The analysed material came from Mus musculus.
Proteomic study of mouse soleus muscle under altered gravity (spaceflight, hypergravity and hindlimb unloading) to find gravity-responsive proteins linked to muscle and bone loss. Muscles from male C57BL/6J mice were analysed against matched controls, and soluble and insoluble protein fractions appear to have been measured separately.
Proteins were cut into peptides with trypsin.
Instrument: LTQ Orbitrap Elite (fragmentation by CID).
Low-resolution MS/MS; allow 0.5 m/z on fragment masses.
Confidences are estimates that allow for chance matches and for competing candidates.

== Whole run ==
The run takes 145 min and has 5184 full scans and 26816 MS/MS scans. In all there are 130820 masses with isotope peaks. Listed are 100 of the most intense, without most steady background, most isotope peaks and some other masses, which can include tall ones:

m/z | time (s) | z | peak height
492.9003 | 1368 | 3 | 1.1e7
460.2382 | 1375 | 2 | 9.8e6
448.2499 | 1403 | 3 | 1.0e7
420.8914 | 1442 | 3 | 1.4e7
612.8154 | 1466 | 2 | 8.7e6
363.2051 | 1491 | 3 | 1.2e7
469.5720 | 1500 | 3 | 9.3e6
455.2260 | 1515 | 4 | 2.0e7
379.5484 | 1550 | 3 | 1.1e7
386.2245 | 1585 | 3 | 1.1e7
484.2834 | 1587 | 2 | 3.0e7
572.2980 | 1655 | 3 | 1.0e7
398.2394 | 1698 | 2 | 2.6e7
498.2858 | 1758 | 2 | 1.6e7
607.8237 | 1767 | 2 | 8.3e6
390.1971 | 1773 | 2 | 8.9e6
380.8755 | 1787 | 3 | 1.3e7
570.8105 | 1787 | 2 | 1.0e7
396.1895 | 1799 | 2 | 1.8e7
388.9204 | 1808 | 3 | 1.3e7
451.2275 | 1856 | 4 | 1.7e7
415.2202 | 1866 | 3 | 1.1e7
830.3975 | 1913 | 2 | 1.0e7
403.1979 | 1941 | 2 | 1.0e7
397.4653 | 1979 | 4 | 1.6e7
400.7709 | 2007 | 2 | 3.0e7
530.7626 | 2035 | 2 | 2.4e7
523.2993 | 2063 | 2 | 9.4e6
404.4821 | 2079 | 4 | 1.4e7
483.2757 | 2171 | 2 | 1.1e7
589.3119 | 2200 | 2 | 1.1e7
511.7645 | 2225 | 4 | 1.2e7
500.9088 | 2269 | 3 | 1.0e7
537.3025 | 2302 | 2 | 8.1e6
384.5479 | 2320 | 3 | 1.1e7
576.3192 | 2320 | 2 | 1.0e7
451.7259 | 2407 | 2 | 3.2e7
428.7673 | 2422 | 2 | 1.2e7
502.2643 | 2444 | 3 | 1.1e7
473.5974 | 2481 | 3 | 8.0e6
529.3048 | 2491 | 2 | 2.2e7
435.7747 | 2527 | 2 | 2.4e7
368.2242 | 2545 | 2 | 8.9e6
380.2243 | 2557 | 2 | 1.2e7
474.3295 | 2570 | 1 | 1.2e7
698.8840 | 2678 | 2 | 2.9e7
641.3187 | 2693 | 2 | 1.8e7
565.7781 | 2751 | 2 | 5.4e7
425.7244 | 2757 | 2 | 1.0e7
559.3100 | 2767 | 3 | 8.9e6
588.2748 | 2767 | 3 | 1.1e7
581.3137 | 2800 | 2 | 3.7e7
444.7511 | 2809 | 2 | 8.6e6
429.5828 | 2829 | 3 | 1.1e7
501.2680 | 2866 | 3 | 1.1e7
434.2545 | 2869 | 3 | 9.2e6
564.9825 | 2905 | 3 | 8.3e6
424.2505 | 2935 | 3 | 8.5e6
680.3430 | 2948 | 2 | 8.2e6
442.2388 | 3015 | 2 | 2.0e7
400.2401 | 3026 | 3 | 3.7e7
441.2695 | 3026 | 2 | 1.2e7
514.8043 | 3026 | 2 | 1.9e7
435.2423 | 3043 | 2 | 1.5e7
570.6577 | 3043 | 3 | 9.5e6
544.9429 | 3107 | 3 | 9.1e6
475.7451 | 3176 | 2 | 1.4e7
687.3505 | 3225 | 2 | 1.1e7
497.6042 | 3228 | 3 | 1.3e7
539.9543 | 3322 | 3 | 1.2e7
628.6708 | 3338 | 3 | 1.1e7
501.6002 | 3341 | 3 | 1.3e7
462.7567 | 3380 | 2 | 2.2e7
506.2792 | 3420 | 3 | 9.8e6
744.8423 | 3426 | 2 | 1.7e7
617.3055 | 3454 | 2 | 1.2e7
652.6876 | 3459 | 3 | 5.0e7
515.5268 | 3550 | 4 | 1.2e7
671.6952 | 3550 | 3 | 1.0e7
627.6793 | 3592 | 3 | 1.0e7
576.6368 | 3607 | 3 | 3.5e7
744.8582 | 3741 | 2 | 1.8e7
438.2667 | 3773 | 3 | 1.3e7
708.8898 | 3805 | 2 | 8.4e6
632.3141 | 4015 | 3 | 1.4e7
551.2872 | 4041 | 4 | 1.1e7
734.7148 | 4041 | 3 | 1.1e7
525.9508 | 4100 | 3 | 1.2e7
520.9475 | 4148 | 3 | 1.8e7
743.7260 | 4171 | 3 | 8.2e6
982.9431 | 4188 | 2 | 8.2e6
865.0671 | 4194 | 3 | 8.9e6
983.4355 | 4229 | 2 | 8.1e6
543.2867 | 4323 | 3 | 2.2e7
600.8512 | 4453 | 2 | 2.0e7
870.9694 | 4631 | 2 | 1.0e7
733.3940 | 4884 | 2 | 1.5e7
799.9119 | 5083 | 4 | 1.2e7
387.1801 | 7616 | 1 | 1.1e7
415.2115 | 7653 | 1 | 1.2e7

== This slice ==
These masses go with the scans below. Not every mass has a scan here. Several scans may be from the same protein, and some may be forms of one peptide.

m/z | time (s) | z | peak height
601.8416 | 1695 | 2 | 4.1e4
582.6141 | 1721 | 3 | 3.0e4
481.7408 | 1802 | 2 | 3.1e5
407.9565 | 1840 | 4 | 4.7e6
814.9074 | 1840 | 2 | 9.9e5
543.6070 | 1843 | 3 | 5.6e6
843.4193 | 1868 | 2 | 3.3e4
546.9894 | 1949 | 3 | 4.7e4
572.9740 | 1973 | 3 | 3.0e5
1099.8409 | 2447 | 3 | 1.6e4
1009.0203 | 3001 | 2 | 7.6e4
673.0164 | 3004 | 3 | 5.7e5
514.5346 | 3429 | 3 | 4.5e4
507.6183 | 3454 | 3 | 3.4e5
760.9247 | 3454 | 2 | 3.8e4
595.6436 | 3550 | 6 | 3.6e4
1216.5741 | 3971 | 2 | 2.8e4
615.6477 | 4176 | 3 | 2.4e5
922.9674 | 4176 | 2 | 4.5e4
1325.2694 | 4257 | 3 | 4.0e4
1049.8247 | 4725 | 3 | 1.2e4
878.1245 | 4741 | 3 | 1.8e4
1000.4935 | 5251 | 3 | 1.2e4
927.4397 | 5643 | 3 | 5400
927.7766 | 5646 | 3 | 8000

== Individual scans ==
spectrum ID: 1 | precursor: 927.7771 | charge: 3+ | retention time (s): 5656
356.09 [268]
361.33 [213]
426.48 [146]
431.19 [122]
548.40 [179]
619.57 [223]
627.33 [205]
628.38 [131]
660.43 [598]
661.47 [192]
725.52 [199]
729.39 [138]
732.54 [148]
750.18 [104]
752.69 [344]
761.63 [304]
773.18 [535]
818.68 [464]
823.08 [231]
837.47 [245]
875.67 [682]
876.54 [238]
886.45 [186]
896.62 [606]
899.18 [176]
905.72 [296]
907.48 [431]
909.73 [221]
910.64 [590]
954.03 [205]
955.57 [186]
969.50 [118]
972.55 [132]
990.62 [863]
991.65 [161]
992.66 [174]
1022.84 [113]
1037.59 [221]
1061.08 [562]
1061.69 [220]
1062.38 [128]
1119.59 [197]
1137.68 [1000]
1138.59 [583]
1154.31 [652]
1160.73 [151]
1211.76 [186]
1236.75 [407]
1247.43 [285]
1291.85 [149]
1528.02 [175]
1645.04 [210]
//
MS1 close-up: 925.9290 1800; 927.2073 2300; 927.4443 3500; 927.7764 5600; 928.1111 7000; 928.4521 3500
Peptide: AQALDR[Deamidated]DGNLVEDFVFDGGTGEIADR (0.35); alternatively AQALDRDGNLVEDFVFDGGTGEIADR at M+1 (0.20); alternatively AQALDRDGN[Deamidated]LVEDFVFDGGTGEIADR (0.20)
Explained peaks, assuming the first:
ion	m/z
y11	1137.68
y10	990.62
y9	875.67
b16(2+)	896.62
y6	660.43
y11 13C	1138.59
b14(2+)	773.18
y8	818.68
y12	1236.75
y7	761.63
y9 13C	876.54
b15(2+)	823.08
b10-H2O	1037.59
b20(2+)	1061.69
y3	361.33
b15	1645.04
b17(2+)	954.03
y11-H2O	1119.59
y6 13C	661.47
y10 13C	991.65
y24(2+)	1291.85
y10-H2O	972.55
y14(2+)	750.18

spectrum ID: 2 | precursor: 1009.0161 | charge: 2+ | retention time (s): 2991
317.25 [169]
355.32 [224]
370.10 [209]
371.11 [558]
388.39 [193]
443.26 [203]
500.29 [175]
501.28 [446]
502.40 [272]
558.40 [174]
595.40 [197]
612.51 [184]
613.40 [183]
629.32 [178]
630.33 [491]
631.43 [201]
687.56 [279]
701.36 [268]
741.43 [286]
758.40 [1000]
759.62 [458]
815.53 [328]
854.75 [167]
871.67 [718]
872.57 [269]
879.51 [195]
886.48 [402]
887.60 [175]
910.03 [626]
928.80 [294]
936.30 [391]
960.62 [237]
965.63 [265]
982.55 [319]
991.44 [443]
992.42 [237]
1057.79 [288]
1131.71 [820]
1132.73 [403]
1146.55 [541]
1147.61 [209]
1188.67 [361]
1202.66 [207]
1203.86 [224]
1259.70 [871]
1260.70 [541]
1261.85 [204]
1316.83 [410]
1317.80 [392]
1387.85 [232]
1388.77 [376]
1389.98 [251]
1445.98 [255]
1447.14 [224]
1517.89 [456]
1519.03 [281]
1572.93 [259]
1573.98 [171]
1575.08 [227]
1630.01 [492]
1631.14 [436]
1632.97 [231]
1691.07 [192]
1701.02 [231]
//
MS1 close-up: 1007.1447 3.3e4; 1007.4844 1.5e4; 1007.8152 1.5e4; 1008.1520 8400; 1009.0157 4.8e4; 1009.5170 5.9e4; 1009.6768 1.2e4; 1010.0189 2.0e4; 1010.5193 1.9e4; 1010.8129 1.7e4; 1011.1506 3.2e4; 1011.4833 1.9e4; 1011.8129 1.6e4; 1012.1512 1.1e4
Peptide: [Carbamidomethyl]-AQKDEEKMEIQEIQLK (0.40); alternatively AQK[Carbamidomethyl]DEEKMEIQEIQLK (0.20)
Explained peaks, assuming the first:
ion	m/z
b6 or y6	758.40
y10	1259.70
y9	1131.71
y7	871.67
b9	1146.55
y10 13C	1260.70
b13	1630.01
y12	1517.89
y4	501.28
b13 13C	1631.14
y9 13C	1132.73
b7	886.48
b15(2+) or y15-H2O(2+)	936.30
y11	1388.77
b13(2+)	815.53
b6-NH3 or y6-NH3	741.43
y12 13C	1519.03
y7 13C	872.57
b11	1387.85
y13	1632.97
b9 13C	1147.61
b14(2+)	879.51
y3	388.39
y5-H2O or b5-NH3	612.51
b5	629.32
b4	500.29
b7 13C	887.60

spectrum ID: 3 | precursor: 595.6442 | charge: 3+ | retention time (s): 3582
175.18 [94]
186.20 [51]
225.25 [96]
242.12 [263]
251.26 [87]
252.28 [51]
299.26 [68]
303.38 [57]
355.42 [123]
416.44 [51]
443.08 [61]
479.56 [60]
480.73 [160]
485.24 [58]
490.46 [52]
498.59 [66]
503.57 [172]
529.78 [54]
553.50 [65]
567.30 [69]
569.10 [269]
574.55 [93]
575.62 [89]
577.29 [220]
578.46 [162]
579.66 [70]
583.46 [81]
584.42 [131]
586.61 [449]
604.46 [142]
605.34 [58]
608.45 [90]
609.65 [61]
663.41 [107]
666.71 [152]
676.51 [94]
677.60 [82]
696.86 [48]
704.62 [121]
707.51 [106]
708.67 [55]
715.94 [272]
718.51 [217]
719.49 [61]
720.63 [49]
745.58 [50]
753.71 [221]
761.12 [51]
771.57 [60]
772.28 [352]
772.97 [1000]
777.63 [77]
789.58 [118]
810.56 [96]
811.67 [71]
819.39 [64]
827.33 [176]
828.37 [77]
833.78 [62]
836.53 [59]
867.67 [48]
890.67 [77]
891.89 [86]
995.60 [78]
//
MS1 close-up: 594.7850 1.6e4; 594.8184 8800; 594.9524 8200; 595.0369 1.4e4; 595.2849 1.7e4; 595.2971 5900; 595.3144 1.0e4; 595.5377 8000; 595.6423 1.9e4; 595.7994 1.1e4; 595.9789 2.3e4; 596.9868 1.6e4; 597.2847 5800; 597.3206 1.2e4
Peptide: MFDRIFGQ[Deamidated]ANTSLKR (0.60); alternatively MFDRIFGQAN[Deamidated]TSLKR (0.30)
Explained peaks, assuming the first:
ion	m/z
y6	718.51
y14(2+)	827.33
y5	604.46
y7	789.58
b5	663.41
b6	810.56
b12-H2O(2+)	676.51
y1	175.18
a2	251.26
y6 13C	719.49
y7-H2O	771.57
y5 13C	605.34
y2	303.38
y3	416.44

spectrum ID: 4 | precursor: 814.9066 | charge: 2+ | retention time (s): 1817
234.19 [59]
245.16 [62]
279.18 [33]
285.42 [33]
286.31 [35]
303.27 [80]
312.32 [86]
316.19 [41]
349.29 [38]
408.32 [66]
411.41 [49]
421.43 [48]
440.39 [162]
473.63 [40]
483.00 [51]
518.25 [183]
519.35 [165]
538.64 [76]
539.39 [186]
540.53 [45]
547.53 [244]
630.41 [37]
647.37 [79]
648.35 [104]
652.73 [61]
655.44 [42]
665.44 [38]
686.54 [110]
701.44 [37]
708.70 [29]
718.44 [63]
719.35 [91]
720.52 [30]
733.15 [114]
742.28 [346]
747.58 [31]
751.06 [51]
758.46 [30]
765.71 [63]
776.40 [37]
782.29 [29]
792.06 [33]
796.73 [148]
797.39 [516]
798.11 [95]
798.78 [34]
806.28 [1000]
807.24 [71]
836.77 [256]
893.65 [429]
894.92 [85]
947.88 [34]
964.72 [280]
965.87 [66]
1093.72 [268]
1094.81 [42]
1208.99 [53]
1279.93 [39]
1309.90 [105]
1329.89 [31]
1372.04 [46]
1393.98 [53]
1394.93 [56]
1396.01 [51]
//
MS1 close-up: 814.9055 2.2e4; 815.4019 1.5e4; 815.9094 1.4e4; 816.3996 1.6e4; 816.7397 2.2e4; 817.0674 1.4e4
Peptide: QEYDEAGPSIVHRK (0.99)
Explained peaks:
ion	m/z
precursor-H2O(2+)	806.28
y8	893.65
b13(2+) or y13-H2O(2+)	742.28
y9	964.72
y10	1093.72
y7	836.77
y10(2+)	547.53
y4	539.39
b4-H2O	518.25
y3	440.39
y12(2+)	686.54
b5-NH3	648.35
b6-NH3	719.35
y2	303.27
b5-H2O	647.37
y9 13C	965.87
b6-H2O	718.44
y9(2+)	483.00
y13(2+)	751.06
y4 13C	540.53
y10 13C	1094.81
b5	665.44
b7-NH3	776.40
y2-NH3	286.31
b6-NH3 13C	720.52

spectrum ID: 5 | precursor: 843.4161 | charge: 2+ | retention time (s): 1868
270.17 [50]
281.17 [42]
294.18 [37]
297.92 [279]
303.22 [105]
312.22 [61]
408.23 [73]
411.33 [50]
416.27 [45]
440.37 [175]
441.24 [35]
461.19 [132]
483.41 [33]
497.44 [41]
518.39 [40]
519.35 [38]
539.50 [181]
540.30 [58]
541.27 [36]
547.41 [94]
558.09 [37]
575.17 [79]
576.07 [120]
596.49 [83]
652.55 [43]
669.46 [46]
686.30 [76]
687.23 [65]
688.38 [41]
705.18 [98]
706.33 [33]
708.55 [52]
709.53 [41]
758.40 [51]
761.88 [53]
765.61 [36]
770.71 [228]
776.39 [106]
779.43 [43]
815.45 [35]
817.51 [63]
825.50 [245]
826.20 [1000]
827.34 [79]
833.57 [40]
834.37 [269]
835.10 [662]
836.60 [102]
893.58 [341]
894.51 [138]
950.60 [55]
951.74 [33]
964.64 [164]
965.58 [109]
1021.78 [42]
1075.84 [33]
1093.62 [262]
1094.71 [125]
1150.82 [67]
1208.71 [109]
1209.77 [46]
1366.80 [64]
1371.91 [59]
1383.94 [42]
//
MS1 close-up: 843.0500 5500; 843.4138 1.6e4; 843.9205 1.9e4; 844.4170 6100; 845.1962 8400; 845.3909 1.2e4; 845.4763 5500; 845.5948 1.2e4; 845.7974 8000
Against scan 4, this peptide measures about 57.02 Da heavier. Recurring here: that scan's y2, y3, y4, y7, y8, y9, y10 and y10(2+). Shifted by that mass, divided by the ion's charge: that scan's y13(2+) to 779.43.
Peptide: QE[Carbamidomethyl]YDEAGPSIVHRK (0.85)
Explained peaks:
ion	m/z
y8	893.58
precursor-H2O(2+)	834.37
y10	1093.62
b13(2+) or y13-H2O(2+)	770.71
y4	539.50
y3	440.37
y9	964.64
y8 13C	894.51
b3-NH3	461.19
y10 13C	1094.71
y11	1208.71
y9 13C	965.58
b6-NH3	776.39
y2	303.22
y7	836.60
b5-NH3	705.18
y10(2+)	547.41
b4-H2O	575.17
b12-NH3	1366.80
y12	1371.91
y11 13C	1209.77
y5	652.55
y13(2+)	779.43
y3 13C	441.24
b5-NH3 13C	706.33

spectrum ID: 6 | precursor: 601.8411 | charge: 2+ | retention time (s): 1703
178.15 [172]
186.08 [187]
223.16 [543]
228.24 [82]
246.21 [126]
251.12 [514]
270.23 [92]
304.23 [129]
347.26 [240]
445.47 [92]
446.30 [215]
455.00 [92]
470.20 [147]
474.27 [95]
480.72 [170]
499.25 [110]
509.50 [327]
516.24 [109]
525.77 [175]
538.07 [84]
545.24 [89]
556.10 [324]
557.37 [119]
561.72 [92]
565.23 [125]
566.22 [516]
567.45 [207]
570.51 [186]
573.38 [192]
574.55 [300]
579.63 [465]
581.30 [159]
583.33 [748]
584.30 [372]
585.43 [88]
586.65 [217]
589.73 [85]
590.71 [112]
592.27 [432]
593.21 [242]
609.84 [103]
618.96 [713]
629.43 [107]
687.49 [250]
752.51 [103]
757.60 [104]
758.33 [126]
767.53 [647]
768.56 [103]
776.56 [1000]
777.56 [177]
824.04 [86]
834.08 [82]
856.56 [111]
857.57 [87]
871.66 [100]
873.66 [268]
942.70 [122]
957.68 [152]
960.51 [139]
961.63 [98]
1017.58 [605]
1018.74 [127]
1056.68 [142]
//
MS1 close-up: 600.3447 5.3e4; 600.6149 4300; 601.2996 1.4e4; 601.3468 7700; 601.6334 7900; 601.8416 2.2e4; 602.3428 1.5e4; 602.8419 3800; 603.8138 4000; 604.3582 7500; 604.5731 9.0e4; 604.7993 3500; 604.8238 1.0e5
Peptide: [Carbamidomethyl]-GAGSGELKVTVK (0.55)
Explained peaks:
ion	m/z
y10	1017.58
y10(2+)	509.50
y5	574.55
y8	873.66
y6	687.49
y3	347.26
y4	446.30
b2	186.08
b11	1056.68
y9	960.51
y10 13C	1018.74
y2	246.21
y5-NH3	557.37
b9 or y8-NH3	856.56
b6	516.24
b7	629.43
y9 13C	961.63
y2-H2O	228.24

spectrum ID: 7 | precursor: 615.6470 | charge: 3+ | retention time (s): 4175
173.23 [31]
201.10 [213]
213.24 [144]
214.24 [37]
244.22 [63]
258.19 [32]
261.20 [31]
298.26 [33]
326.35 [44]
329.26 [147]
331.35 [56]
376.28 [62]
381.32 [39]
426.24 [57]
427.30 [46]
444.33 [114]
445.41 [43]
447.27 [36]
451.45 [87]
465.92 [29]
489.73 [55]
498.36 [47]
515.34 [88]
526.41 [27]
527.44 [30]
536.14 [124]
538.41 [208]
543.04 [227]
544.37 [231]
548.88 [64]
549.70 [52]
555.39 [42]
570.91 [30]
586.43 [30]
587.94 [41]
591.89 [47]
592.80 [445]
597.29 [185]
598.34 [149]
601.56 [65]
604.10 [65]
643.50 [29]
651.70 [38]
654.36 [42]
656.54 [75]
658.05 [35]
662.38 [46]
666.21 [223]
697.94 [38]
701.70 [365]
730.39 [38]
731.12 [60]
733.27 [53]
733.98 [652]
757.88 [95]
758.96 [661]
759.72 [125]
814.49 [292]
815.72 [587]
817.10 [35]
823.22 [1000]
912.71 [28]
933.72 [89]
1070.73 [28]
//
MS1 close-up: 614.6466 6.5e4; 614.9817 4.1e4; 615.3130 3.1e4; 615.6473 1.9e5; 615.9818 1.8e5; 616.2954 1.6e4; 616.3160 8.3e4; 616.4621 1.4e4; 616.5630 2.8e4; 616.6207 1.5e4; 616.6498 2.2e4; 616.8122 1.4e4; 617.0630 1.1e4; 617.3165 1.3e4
Peptide: AEQDAFIHGPQLSYLR (0.99)
Explained peaks:
ion	m/z
y14(2+)	823.22
y13(2+)	758.96
y10(2+)	592.80
y12(2+)	701.70
y11(2+)	666.21
b2	201.10
y4	538.41
b3	329.26
y9(2+)	536.14
b4	444.33
y8	933.72
b5	515.34
y3	451.45
b4-H2O	426.24
b5-NH3	498.36
b6	662.38
y5(2+)	326.35
b4 13C	445.41
b12(2+)	654.36
b13(2+)	697.94
a2	173.23
y9	1070.73

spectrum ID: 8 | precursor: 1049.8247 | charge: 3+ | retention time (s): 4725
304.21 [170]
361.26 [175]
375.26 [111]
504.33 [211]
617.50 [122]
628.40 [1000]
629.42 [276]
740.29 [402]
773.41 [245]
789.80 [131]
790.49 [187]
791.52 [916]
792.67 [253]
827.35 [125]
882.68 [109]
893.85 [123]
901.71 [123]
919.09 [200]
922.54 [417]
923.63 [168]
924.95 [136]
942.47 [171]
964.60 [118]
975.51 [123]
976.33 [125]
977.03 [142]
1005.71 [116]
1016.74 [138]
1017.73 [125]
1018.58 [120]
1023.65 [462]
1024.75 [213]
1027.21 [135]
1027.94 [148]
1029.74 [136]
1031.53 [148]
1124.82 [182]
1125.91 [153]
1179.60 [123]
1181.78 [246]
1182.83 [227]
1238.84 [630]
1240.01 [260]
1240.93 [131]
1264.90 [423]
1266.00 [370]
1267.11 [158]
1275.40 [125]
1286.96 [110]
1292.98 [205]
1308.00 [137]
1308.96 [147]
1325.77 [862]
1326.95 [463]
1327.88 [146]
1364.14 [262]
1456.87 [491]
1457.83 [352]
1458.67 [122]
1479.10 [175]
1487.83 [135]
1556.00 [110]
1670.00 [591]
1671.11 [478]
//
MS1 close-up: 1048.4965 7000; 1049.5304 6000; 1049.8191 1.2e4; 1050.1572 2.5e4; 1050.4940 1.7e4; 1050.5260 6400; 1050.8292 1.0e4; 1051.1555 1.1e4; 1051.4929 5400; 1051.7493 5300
Peptide: C[Carbamidomethyl]DIDIR[Deamidated]KDLYANNVMSGGTTMYPGIADR (0.85)
Explained peaks:
ion	m/z
y6	628.40
y7	791.52
y13	1325.77
y12	1238.84
y16	1670.00
y14	1456.87
y16 13C	1671.11
y13 13C	1326.95
y9	1023.65
y8	922.54
b12(2+)	740.29
y14 13C	1457.83
y6 13C	629.42
y12 13C	1240.01
y7 13C	792.67
y11	1181.78
y11 13C	1182.83
y9 13C	1024.75
b4	504.33
y18-H2O(2+)	919.09
y10	1124.82
y3 or a3	361.26
y8 13C	923.63
y10 13C	1125.91
b5	617.50
y9-H2O	1005.71
y15	1556.00

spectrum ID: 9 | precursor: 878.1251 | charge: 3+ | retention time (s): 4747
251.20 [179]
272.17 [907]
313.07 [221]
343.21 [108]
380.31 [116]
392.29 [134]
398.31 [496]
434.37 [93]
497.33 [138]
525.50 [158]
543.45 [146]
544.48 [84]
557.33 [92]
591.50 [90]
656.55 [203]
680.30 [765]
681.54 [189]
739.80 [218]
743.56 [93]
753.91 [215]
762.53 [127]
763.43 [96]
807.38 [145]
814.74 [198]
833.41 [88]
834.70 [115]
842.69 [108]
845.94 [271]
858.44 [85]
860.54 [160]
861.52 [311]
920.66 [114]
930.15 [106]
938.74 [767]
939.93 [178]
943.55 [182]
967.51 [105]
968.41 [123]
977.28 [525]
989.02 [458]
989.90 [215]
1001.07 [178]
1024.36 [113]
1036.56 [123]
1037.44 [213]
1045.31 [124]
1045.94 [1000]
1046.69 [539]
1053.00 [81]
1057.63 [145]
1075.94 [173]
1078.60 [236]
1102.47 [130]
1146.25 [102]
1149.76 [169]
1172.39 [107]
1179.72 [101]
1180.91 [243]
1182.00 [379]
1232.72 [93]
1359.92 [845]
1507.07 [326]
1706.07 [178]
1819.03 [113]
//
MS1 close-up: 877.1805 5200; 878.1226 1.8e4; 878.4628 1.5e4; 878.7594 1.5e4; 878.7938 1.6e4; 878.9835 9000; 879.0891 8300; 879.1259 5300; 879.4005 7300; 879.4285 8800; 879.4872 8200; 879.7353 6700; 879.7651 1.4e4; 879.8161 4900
Peptide: VDQSILTGESVSVIK[Carbamyl]HTDPVPDPR (0.25)
Explained peaks:
ion	m/z
y19(2+)	1045.94
y2	272.17
y17(2+)	938.74
y6	680.30
b18(2+)	977.28
y7(2+)	398.31
y18(2+)	989.02
y15(2+)	845.94
b6	656.55
b9	943.55
b5	543.45
y20(2+)	1102.47
y19-H2O(2+)	1036.56
y16	1819.03
b3	343.21
b22-H2O(2+)	1172.39
y13-H2O(2+) or b21-H2O(3+)	743.56

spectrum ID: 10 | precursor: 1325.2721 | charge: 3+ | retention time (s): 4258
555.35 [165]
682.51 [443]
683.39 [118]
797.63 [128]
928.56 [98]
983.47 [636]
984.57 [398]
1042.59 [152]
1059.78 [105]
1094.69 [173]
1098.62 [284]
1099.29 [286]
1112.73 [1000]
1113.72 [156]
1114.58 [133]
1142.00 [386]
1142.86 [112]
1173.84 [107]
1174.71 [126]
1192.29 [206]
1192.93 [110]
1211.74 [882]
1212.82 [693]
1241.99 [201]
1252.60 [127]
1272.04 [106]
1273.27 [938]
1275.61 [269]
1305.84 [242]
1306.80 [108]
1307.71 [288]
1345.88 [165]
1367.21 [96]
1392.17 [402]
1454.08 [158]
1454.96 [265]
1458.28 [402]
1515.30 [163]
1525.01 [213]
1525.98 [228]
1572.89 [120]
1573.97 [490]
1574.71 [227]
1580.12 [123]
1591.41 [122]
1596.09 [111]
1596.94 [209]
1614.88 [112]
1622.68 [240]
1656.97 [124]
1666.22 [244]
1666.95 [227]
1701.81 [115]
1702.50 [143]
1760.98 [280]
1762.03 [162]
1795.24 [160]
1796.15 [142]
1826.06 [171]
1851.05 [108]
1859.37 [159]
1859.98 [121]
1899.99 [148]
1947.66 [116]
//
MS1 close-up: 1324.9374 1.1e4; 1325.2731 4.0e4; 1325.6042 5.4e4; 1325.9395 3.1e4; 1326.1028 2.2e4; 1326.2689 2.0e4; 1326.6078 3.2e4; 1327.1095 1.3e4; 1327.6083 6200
Peptide: not identified

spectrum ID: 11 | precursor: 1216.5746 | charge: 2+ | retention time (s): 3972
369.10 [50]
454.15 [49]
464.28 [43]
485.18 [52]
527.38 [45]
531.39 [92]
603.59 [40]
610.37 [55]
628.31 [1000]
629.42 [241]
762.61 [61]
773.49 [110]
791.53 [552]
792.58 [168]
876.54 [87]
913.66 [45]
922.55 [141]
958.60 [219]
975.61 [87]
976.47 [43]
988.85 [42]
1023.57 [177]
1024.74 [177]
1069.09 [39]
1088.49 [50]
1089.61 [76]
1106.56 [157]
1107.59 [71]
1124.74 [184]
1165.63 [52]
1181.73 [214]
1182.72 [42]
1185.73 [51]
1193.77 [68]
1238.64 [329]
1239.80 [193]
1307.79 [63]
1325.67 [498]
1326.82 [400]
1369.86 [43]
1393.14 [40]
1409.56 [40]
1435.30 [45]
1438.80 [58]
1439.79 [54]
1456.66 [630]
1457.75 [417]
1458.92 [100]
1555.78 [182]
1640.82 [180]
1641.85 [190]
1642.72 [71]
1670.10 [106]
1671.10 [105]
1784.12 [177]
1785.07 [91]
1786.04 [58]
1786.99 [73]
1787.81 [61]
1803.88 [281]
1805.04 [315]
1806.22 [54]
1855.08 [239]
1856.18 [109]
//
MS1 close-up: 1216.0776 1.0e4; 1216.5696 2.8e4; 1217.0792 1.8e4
Peptide: K[Carboxymethyl]DLYANNVMSGGTTMYPGIADR (0.35)
Explained peaks:
ion	m/z
y6	628.31
y14	1456.66
y7	791.53
y13	1325.67
y14 13C	1457.75
y13 13C	1326.82
y12	1238.64
y6 13C	629.42
y18	1855.08
b8-H2O	958.60
y11	1181.73
y12 13C	1239.80
y10	1124.74
y15	1555.78
y17	1784.12
y9	1023.57
y7 13C	792.58
y10-H2O	1106.56
y8	922.55
y7-H2O	773.49
y18 13C	1856.18
y16	1670.10
y16 13C	1671.10
y5	531.39
y17 13C	1785.07
b9-H2O	1089.61
b16-H2O	1786.99
y13-H2O	1307.79
y14-H2O	1438.80
y6-H2O	610.37
y11 13C	1182.72
b13	1409.56

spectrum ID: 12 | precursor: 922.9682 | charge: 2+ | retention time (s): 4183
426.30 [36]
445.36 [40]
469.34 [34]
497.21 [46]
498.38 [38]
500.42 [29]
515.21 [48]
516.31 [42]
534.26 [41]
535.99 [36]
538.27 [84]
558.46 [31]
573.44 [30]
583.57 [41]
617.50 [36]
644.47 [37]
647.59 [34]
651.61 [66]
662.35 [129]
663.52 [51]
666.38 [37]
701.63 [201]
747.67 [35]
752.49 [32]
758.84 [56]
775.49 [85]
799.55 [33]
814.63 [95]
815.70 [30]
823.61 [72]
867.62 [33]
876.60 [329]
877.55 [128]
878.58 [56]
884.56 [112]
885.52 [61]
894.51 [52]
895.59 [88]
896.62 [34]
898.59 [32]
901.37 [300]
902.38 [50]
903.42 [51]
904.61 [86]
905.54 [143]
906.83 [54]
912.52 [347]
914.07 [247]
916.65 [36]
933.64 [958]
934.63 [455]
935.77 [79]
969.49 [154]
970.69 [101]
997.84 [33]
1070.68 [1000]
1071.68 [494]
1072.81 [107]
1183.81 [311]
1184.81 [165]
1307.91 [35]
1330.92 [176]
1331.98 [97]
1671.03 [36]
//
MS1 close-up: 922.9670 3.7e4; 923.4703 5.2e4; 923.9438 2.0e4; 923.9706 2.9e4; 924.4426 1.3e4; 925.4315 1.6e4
The same neutral mass as scan 7, at another charge and at about the same time. Shared peaks include that scan's b5, b6, y4, y8, y9, y9(2+) and y12(2+).
Peptide: AEQDAFIHGPQLSYLR (0.99)
Explained peaks:
ion	m/z
y9	1070.68
y8	933.64
y9 13C	1071.68
y8 13C	934.63
b8	912.52
y7	876.60
y10	1183.81
precursor-H2O(2+)	914.07
y12(2+)	701.63
y11	1330.92
y10 13C	1184.81
b9	969.49
b6	662.35
y7 13C	877.55
a8	884.56
y11 13C	1331.98
b8-NH3	895.59
b7	775.49
y4	538.27
y5	651.61
b8-H2O	894.51
b6 13C	663.52
b5	515.21
b5-H2O	497.21
b6-H2O	644.47
y8-NH3	916.65
b4-H2O	426.30
y9(2+)	535.99
b15	1671.03
b8-NH3 13C	896.62

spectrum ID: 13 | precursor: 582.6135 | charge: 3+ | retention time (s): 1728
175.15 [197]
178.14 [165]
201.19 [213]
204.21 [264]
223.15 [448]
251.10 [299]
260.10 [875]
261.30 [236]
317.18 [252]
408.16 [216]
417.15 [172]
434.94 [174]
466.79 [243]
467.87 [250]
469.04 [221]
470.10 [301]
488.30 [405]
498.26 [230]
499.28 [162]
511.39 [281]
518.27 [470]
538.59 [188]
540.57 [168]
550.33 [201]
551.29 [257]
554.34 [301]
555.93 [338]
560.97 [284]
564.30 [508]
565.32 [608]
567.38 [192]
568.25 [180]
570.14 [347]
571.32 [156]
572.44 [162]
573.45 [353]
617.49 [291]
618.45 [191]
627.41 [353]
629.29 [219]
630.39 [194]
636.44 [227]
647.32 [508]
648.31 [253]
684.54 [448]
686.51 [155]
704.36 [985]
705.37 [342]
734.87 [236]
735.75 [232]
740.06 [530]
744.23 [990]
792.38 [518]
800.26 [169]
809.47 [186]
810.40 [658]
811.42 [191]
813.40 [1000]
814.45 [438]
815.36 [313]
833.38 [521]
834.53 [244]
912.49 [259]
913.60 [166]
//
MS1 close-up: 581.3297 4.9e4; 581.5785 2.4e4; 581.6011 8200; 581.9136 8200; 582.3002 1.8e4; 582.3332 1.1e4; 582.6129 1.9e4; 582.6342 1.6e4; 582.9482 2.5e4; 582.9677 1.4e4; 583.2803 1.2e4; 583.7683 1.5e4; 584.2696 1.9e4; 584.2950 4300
Peptide: YSQKEDK[Carbamidomethyl]YEEEIK (0.60); alternatively YSQKED[Carbamidomethyl]KYEEEIK (0.05); alternatively YSQK[Carbamidomethyl]EDKYEEEIK (0.05)
Explained peaks, assuming the first:
ion	m/z
b11(2+)	744.23
y2	260.10
y6	810.40
y12(2+)	792.38
y5	647.32
y4	518.27
y10(2+)	684.54
a2	223.15
y8(2+)	555.93
b2	251.10
y5 13C	648.31
b11-H2O(2+)	734.87
y7(2+)	498.26
b5	636.44
y5-H2O	629.29
b8(2+)	550.33
y6 13C	811.42
b12(2+)	800.26

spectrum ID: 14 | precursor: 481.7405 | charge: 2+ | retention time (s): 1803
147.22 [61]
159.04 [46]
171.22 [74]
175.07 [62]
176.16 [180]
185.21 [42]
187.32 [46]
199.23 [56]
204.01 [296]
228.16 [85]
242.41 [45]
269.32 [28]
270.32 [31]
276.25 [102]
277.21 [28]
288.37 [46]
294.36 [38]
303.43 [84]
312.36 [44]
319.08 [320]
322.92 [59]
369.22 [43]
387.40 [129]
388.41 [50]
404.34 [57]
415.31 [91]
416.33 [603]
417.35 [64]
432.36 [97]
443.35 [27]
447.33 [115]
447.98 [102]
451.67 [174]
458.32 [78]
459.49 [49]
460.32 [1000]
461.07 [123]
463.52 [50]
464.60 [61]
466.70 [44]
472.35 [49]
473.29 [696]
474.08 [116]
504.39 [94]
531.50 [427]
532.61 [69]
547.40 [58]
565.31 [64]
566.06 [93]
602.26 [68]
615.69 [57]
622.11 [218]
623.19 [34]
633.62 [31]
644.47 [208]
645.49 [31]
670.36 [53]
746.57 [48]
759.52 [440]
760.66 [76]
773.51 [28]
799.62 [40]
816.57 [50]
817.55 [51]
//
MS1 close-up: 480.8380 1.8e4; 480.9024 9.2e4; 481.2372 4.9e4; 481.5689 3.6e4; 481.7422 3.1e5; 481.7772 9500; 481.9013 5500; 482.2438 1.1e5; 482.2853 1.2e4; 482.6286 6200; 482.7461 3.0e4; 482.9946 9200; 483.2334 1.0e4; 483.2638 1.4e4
Peptide: [Carbamyl]-C[Carbamidomethyl]DIDIRK (0.90)
Explained peaks:
ion	m/z
y3	416.33
y6	759.52
y4	531.50
b2	319.08
b1	204.01
y5	644.47
a1	176.16
b3	432.36
y2	303.43
y6 13C	760.66
y4 13C	532.61
y3 13C	417.35
y1	147.22
b4	547.40
a3	404.34
b6	816.57
y5 13C	645.49

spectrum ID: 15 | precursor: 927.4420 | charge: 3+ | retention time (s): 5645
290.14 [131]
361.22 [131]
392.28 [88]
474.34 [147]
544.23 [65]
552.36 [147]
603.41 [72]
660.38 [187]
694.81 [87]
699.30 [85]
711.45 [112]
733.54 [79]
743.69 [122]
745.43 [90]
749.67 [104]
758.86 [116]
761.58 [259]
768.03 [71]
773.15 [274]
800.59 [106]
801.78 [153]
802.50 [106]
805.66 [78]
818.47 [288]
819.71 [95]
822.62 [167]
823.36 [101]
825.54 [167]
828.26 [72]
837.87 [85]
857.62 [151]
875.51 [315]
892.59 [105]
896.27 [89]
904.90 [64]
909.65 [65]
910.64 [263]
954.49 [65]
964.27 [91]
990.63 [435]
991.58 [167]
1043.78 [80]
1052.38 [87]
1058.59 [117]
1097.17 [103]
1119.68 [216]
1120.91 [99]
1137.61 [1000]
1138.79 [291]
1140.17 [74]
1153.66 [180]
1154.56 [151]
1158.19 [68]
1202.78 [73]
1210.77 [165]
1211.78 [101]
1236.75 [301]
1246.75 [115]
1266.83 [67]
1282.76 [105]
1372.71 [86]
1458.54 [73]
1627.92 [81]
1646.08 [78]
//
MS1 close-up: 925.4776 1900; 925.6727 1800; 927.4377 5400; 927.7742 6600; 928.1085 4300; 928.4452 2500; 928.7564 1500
Peptide: AQALDRDGNLVEDFVFDGGTGEIADR (0.99)
Explained peaks:
ion	m/z
y11	1137.61
y10	990.63
y9	875.51
y12	1236.75
y11 13C	1138.79
y8	818.47
b14(2+)	773.15
y7 or y21(3+)	761.58
y6	660.38
b11	1153.66
b15(2+)	822.62
y10 13C	991.58
b23(2+)	1210.77
b11 13C	1154.56
y4	474.34
y3	361.22
y2	290.14
b12	1282.76
b16(2+)	896.27
b13(2+)	699.30
y15	1627.92
y15-H2O(2+)	805.66
y5	603.41

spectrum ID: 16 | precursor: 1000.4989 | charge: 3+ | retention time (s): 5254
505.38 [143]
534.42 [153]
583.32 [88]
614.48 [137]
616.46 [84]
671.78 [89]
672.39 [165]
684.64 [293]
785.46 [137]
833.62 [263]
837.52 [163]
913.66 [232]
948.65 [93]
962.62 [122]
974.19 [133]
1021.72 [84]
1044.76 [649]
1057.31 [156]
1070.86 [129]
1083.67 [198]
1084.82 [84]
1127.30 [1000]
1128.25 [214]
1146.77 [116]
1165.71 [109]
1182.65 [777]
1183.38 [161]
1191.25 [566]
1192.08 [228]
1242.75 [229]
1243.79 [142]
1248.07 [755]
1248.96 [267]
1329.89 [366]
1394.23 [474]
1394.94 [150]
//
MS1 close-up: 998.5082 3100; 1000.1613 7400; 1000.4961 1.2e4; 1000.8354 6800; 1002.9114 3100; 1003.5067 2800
Peptide: IVEYLQSYDEITAMTGDGVNDAPALK[Carboxymethyl]K (0.35)
Explained peaks:
ion	m/z
y21(2+)	1127.30
y22-H2O(2+)	1182.65
y23(2+)	1248.07
y22(2+)	1191.25
y25(2+)	1394.23
y24(2+)	1329.89
b7	833.62
y12	1242.75
y13(2+)	672.39
b4	505.38
y12 13C	1243.79
y5	614.48
y10	1070.86

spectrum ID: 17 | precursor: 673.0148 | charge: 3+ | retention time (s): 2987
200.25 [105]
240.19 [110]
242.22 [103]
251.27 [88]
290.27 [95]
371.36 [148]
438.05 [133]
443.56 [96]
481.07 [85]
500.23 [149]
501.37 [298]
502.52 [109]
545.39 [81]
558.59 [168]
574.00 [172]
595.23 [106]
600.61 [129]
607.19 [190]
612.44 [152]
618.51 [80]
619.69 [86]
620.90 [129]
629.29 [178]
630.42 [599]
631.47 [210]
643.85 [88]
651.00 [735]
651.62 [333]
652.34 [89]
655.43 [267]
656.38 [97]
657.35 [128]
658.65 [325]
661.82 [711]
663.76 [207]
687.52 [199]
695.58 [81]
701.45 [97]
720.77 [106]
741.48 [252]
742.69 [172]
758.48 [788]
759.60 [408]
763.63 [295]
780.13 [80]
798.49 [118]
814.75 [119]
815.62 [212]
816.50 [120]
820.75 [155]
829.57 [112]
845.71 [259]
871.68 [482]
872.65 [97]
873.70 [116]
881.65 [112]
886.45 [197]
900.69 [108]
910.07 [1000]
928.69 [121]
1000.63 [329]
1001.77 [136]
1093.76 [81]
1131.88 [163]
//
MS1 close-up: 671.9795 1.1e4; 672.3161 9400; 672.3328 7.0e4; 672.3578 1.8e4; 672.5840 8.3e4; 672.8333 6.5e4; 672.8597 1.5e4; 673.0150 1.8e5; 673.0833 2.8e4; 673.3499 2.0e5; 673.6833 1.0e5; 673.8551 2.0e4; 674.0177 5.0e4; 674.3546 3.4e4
Peptide: AQK[Carbamidomethyl]DEEKMEIQEIQLK (0.30); alternatively [Carbamidomethyl]-AQKDEEKMEIQEIQLK (0.25); alternatively AQKD[Carbamidomethyl]EEKMEIQEIQLK (0.15)
Explained peaks, assuming the first:
ion	m/z
y6	758.48
y7	871.68
y8	1000.63
y4	501.37
y6-NH3	741.48
b13(2+)	815.62
b7	886.45
b5	629.29
b9(2+)	574.00
y5-H2O	612.44
b4 or b8-H2O(2+)	500.23
y8 13C	1001.77
y4 13C	502.52
b2	200.25
y2-H2O	242.22
y7 13C	872.65

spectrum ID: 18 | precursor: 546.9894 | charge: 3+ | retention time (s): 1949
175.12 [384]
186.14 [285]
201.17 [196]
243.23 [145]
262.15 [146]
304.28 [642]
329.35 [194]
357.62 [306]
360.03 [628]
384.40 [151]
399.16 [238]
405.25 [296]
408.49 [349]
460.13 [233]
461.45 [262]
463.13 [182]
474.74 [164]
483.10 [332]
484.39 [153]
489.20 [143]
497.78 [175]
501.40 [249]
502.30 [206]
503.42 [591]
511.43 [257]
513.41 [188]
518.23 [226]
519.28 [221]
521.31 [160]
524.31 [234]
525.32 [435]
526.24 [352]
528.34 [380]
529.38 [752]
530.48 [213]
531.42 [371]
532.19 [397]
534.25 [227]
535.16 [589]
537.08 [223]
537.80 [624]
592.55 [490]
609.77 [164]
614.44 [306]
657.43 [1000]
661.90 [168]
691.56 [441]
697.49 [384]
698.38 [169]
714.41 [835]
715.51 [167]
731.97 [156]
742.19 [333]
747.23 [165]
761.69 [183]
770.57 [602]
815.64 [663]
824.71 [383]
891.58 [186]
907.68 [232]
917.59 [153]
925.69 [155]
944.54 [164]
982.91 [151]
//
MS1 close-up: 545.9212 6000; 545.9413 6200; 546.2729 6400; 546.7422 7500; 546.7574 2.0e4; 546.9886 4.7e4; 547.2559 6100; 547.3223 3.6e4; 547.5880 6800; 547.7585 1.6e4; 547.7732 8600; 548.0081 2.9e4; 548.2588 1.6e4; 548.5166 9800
Peptide: VGTTRVPLTGPVK[Carbamidomethyl]EK (0.50); alternatively VGTTRVPLTGPVKE[Carbamidomethyl]K (0.20)
Explained peaks, assuming the first:
ion	m/z
y5	657.43
y6	714.41
y7	815.64
y14(2+)	770.57
y12(2+)	691.56
b8	824.71
y7(2+)	408.49
y13(2+)	742.19
b6	614.44
y3 or y12(3+)	461.45
y5(2+)	329.35
y9(2+)	513.41
y6 13C	715.51
b14(2+)	747.23
b9	925.69

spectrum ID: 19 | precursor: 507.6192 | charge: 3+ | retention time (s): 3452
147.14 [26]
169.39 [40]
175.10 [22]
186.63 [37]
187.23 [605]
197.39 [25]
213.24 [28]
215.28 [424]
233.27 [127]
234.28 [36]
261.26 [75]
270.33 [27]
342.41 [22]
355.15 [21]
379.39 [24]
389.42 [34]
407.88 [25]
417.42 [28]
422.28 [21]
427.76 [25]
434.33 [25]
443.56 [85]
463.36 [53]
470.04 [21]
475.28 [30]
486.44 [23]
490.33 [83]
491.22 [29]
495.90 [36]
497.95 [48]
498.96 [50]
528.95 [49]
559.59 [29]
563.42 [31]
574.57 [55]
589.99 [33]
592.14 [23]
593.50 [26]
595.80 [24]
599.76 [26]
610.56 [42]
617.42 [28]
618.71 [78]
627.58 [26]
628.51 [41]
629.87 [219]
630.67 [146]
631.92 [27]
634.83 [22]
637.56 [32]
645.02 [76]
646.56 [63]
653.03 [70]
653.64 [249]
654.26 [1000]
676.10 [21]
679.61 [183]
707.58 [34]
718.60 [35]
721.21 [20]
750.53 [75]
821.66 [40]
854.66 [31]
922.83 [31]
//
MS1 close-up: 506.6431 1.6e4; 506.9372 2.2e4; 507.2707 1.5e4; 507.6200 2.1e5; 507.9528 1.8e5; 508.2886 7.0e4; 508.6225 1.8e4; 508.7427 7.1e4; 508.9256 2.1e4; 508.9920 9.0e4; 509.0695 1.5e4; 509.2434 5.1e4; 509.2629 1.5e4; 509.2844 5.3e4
Peptide: TIASLLTAAPNPHSK (0.99)
Explained peaks:
ion	m/z
y13(2+)	654.26
a2	187.23
b2	215.28
y6	679.61
y7	750.53
y8	821.66
y1	147.14
b5	486.44

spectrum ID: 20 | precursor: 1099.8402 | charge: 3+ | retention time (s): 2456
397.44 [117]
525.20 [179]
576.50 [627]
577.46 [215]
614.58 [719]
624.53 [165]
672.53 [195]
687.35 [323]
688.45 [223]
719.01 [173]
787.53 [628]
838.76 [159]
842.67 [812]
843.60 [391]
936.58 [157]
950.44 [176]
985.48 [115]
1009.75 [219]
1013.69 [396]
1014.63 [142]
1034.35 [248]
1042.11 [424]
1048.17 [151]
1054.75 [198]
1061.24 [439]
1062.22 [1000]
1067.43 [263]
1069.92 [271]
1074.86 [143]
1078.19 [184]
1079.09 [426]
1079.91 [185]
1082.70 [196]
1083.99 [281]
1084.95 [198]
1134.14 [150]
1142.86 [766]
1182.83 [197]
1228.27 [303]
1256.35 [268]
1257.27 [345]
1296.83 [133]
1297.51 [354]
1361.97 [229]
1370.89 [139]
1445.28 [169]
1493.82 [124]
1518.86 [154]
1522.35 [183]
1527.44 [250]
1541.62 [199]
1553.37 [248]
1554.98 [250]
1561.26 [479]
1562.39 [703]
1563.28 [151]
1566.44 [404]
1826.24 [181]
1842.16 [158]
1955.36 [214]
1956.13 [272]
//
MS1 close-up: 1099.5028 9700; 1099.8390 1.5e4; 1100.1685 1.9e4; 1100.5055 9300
Peptide: DLTLSTRPEEGC[Carbamidomethyl]SLHEEDTQRHETYHR at M+1 (0.80)
Explained peaks:
ion	m/z
y6	842.67
y18(2+) or b10	1142.86
y9(2+)	614.58
b7	787.53
y4	576.50
b9	1013.69
y6 13C	843.60
b21(2+)	1228.27
y4 13C	577.46
b11-NH3	1182.83
y17(2+)	1078.19
b16	1826.24
b9 13C	1014.63
b22(2+)	1296.83

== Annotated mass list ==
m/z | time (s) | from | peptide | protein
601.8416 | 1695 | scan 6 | [Carbamidomethyl]-GAGSGELKVTVK (uncertain) | Flnc (or a close relative), if the peptide is right
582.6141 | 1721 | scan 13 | YSQKEDK[Carbamidomethyl]YEEEIK (uncertain) | Tpm1 (or a close relative), if the peptide is right
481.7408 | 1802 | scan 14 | [Carbamyl]-C[Carbamidomethyl]DIDIRK | Acta1 (or a close relative)
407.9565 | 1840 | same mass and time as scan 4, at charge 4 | QEYDEAGPSIVHRK | Acta1 (or a close relative)
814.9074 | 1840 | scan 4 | QEYDEAGPSIVHRK | Acta1 (or a close relative)
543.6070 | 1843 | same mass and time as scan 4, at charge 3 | QEYDEAGPSIVHRK | Acta1 (or a close relative)
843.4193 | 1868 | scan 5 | QE[Carbamidomethyl]YDEAGPSIVHRK | Acta1 (or a close relative)
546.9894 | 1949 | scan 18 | VGTTRVPLTGPVK[Carbamidomethyl]EK (uncertain) | Atp2a1, if the peptide is right
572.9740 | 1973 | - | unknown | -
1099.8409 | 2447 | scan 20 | DLTLSTRPEEGC[Carbamidomethyl]SLHEEDTQRHETYHR at M+1 (uncertain) | Tcap, if the peptide is right
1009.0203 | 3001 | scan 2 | [Carbamidomethyl]-AQKDEEKMEIQEIQLK (only a guess) | Tpm1, if the peptide is right
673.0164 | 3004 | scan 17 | AQK[Carbamidomethyl]DEEKMEIQEIQLK (only a guess) | Tpm1, if the peptide is right
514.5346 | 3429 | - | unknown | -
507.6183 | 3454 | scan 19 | TIASLLTAAPNPHSK | Synpo2l
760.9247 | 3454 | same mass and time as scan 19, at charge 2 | TIASLLTAAPNPHSK | Synpo2l
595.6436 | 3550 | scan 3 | MFDRIFGQ[Deamidated]ANTSLKR (site uncertain) | Acsl1
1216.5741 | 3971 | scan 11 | K[Carboxymethyl]DLYANNVMSGGTTMYPGIADR (only a guess) | Acta1, if the peptide is right
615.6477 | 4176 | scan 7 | AEQDAFIHGPQLSYLR | Kera
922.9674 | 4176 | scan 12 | AEQDAFIHGPQLSYLR | Kera
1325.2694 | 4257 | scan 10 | unknown | -
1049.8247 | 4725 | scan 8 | C[Carbamidomethyl]DIDIR[Deamidated]KDLYANNVMSGGTTMYPGIADR | Acta1
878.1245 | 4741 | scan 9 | VDQSILTGESVSVIK[Carbamyl]HTDPVPDPR (only a guess) | Atp2a1 (or a close relative), if the peptide is right
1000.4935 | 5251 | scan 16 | IVEYLQSYDEITAMTGDGVNDAPALK[Carboxymethyl]K (only a guess) | Atp2a1, if the peptide is right
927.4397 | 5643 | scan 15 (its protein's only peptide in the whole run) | AQALDRDGNLVEDFVFDGGTGEIADR | L2hgdh (rests on one peptide)
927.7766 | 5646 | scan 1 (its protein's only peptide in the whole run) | AQALDR[Deamidated]DGNLVEDFVFDGGTGEIADR (only a guess) | L2hgdh, if the peptide is right (rests on one peptide)

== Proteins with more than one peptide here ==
- Scans 4, 5, 8 and 14: 3 peptides of Actin, alpha skeletal muscle (Acta1, P68134). These scans cover residues 287-314 and 362-375 of its 377 residues. 2 of the peptides could also come from a close relative. Scan 11 may belong here too.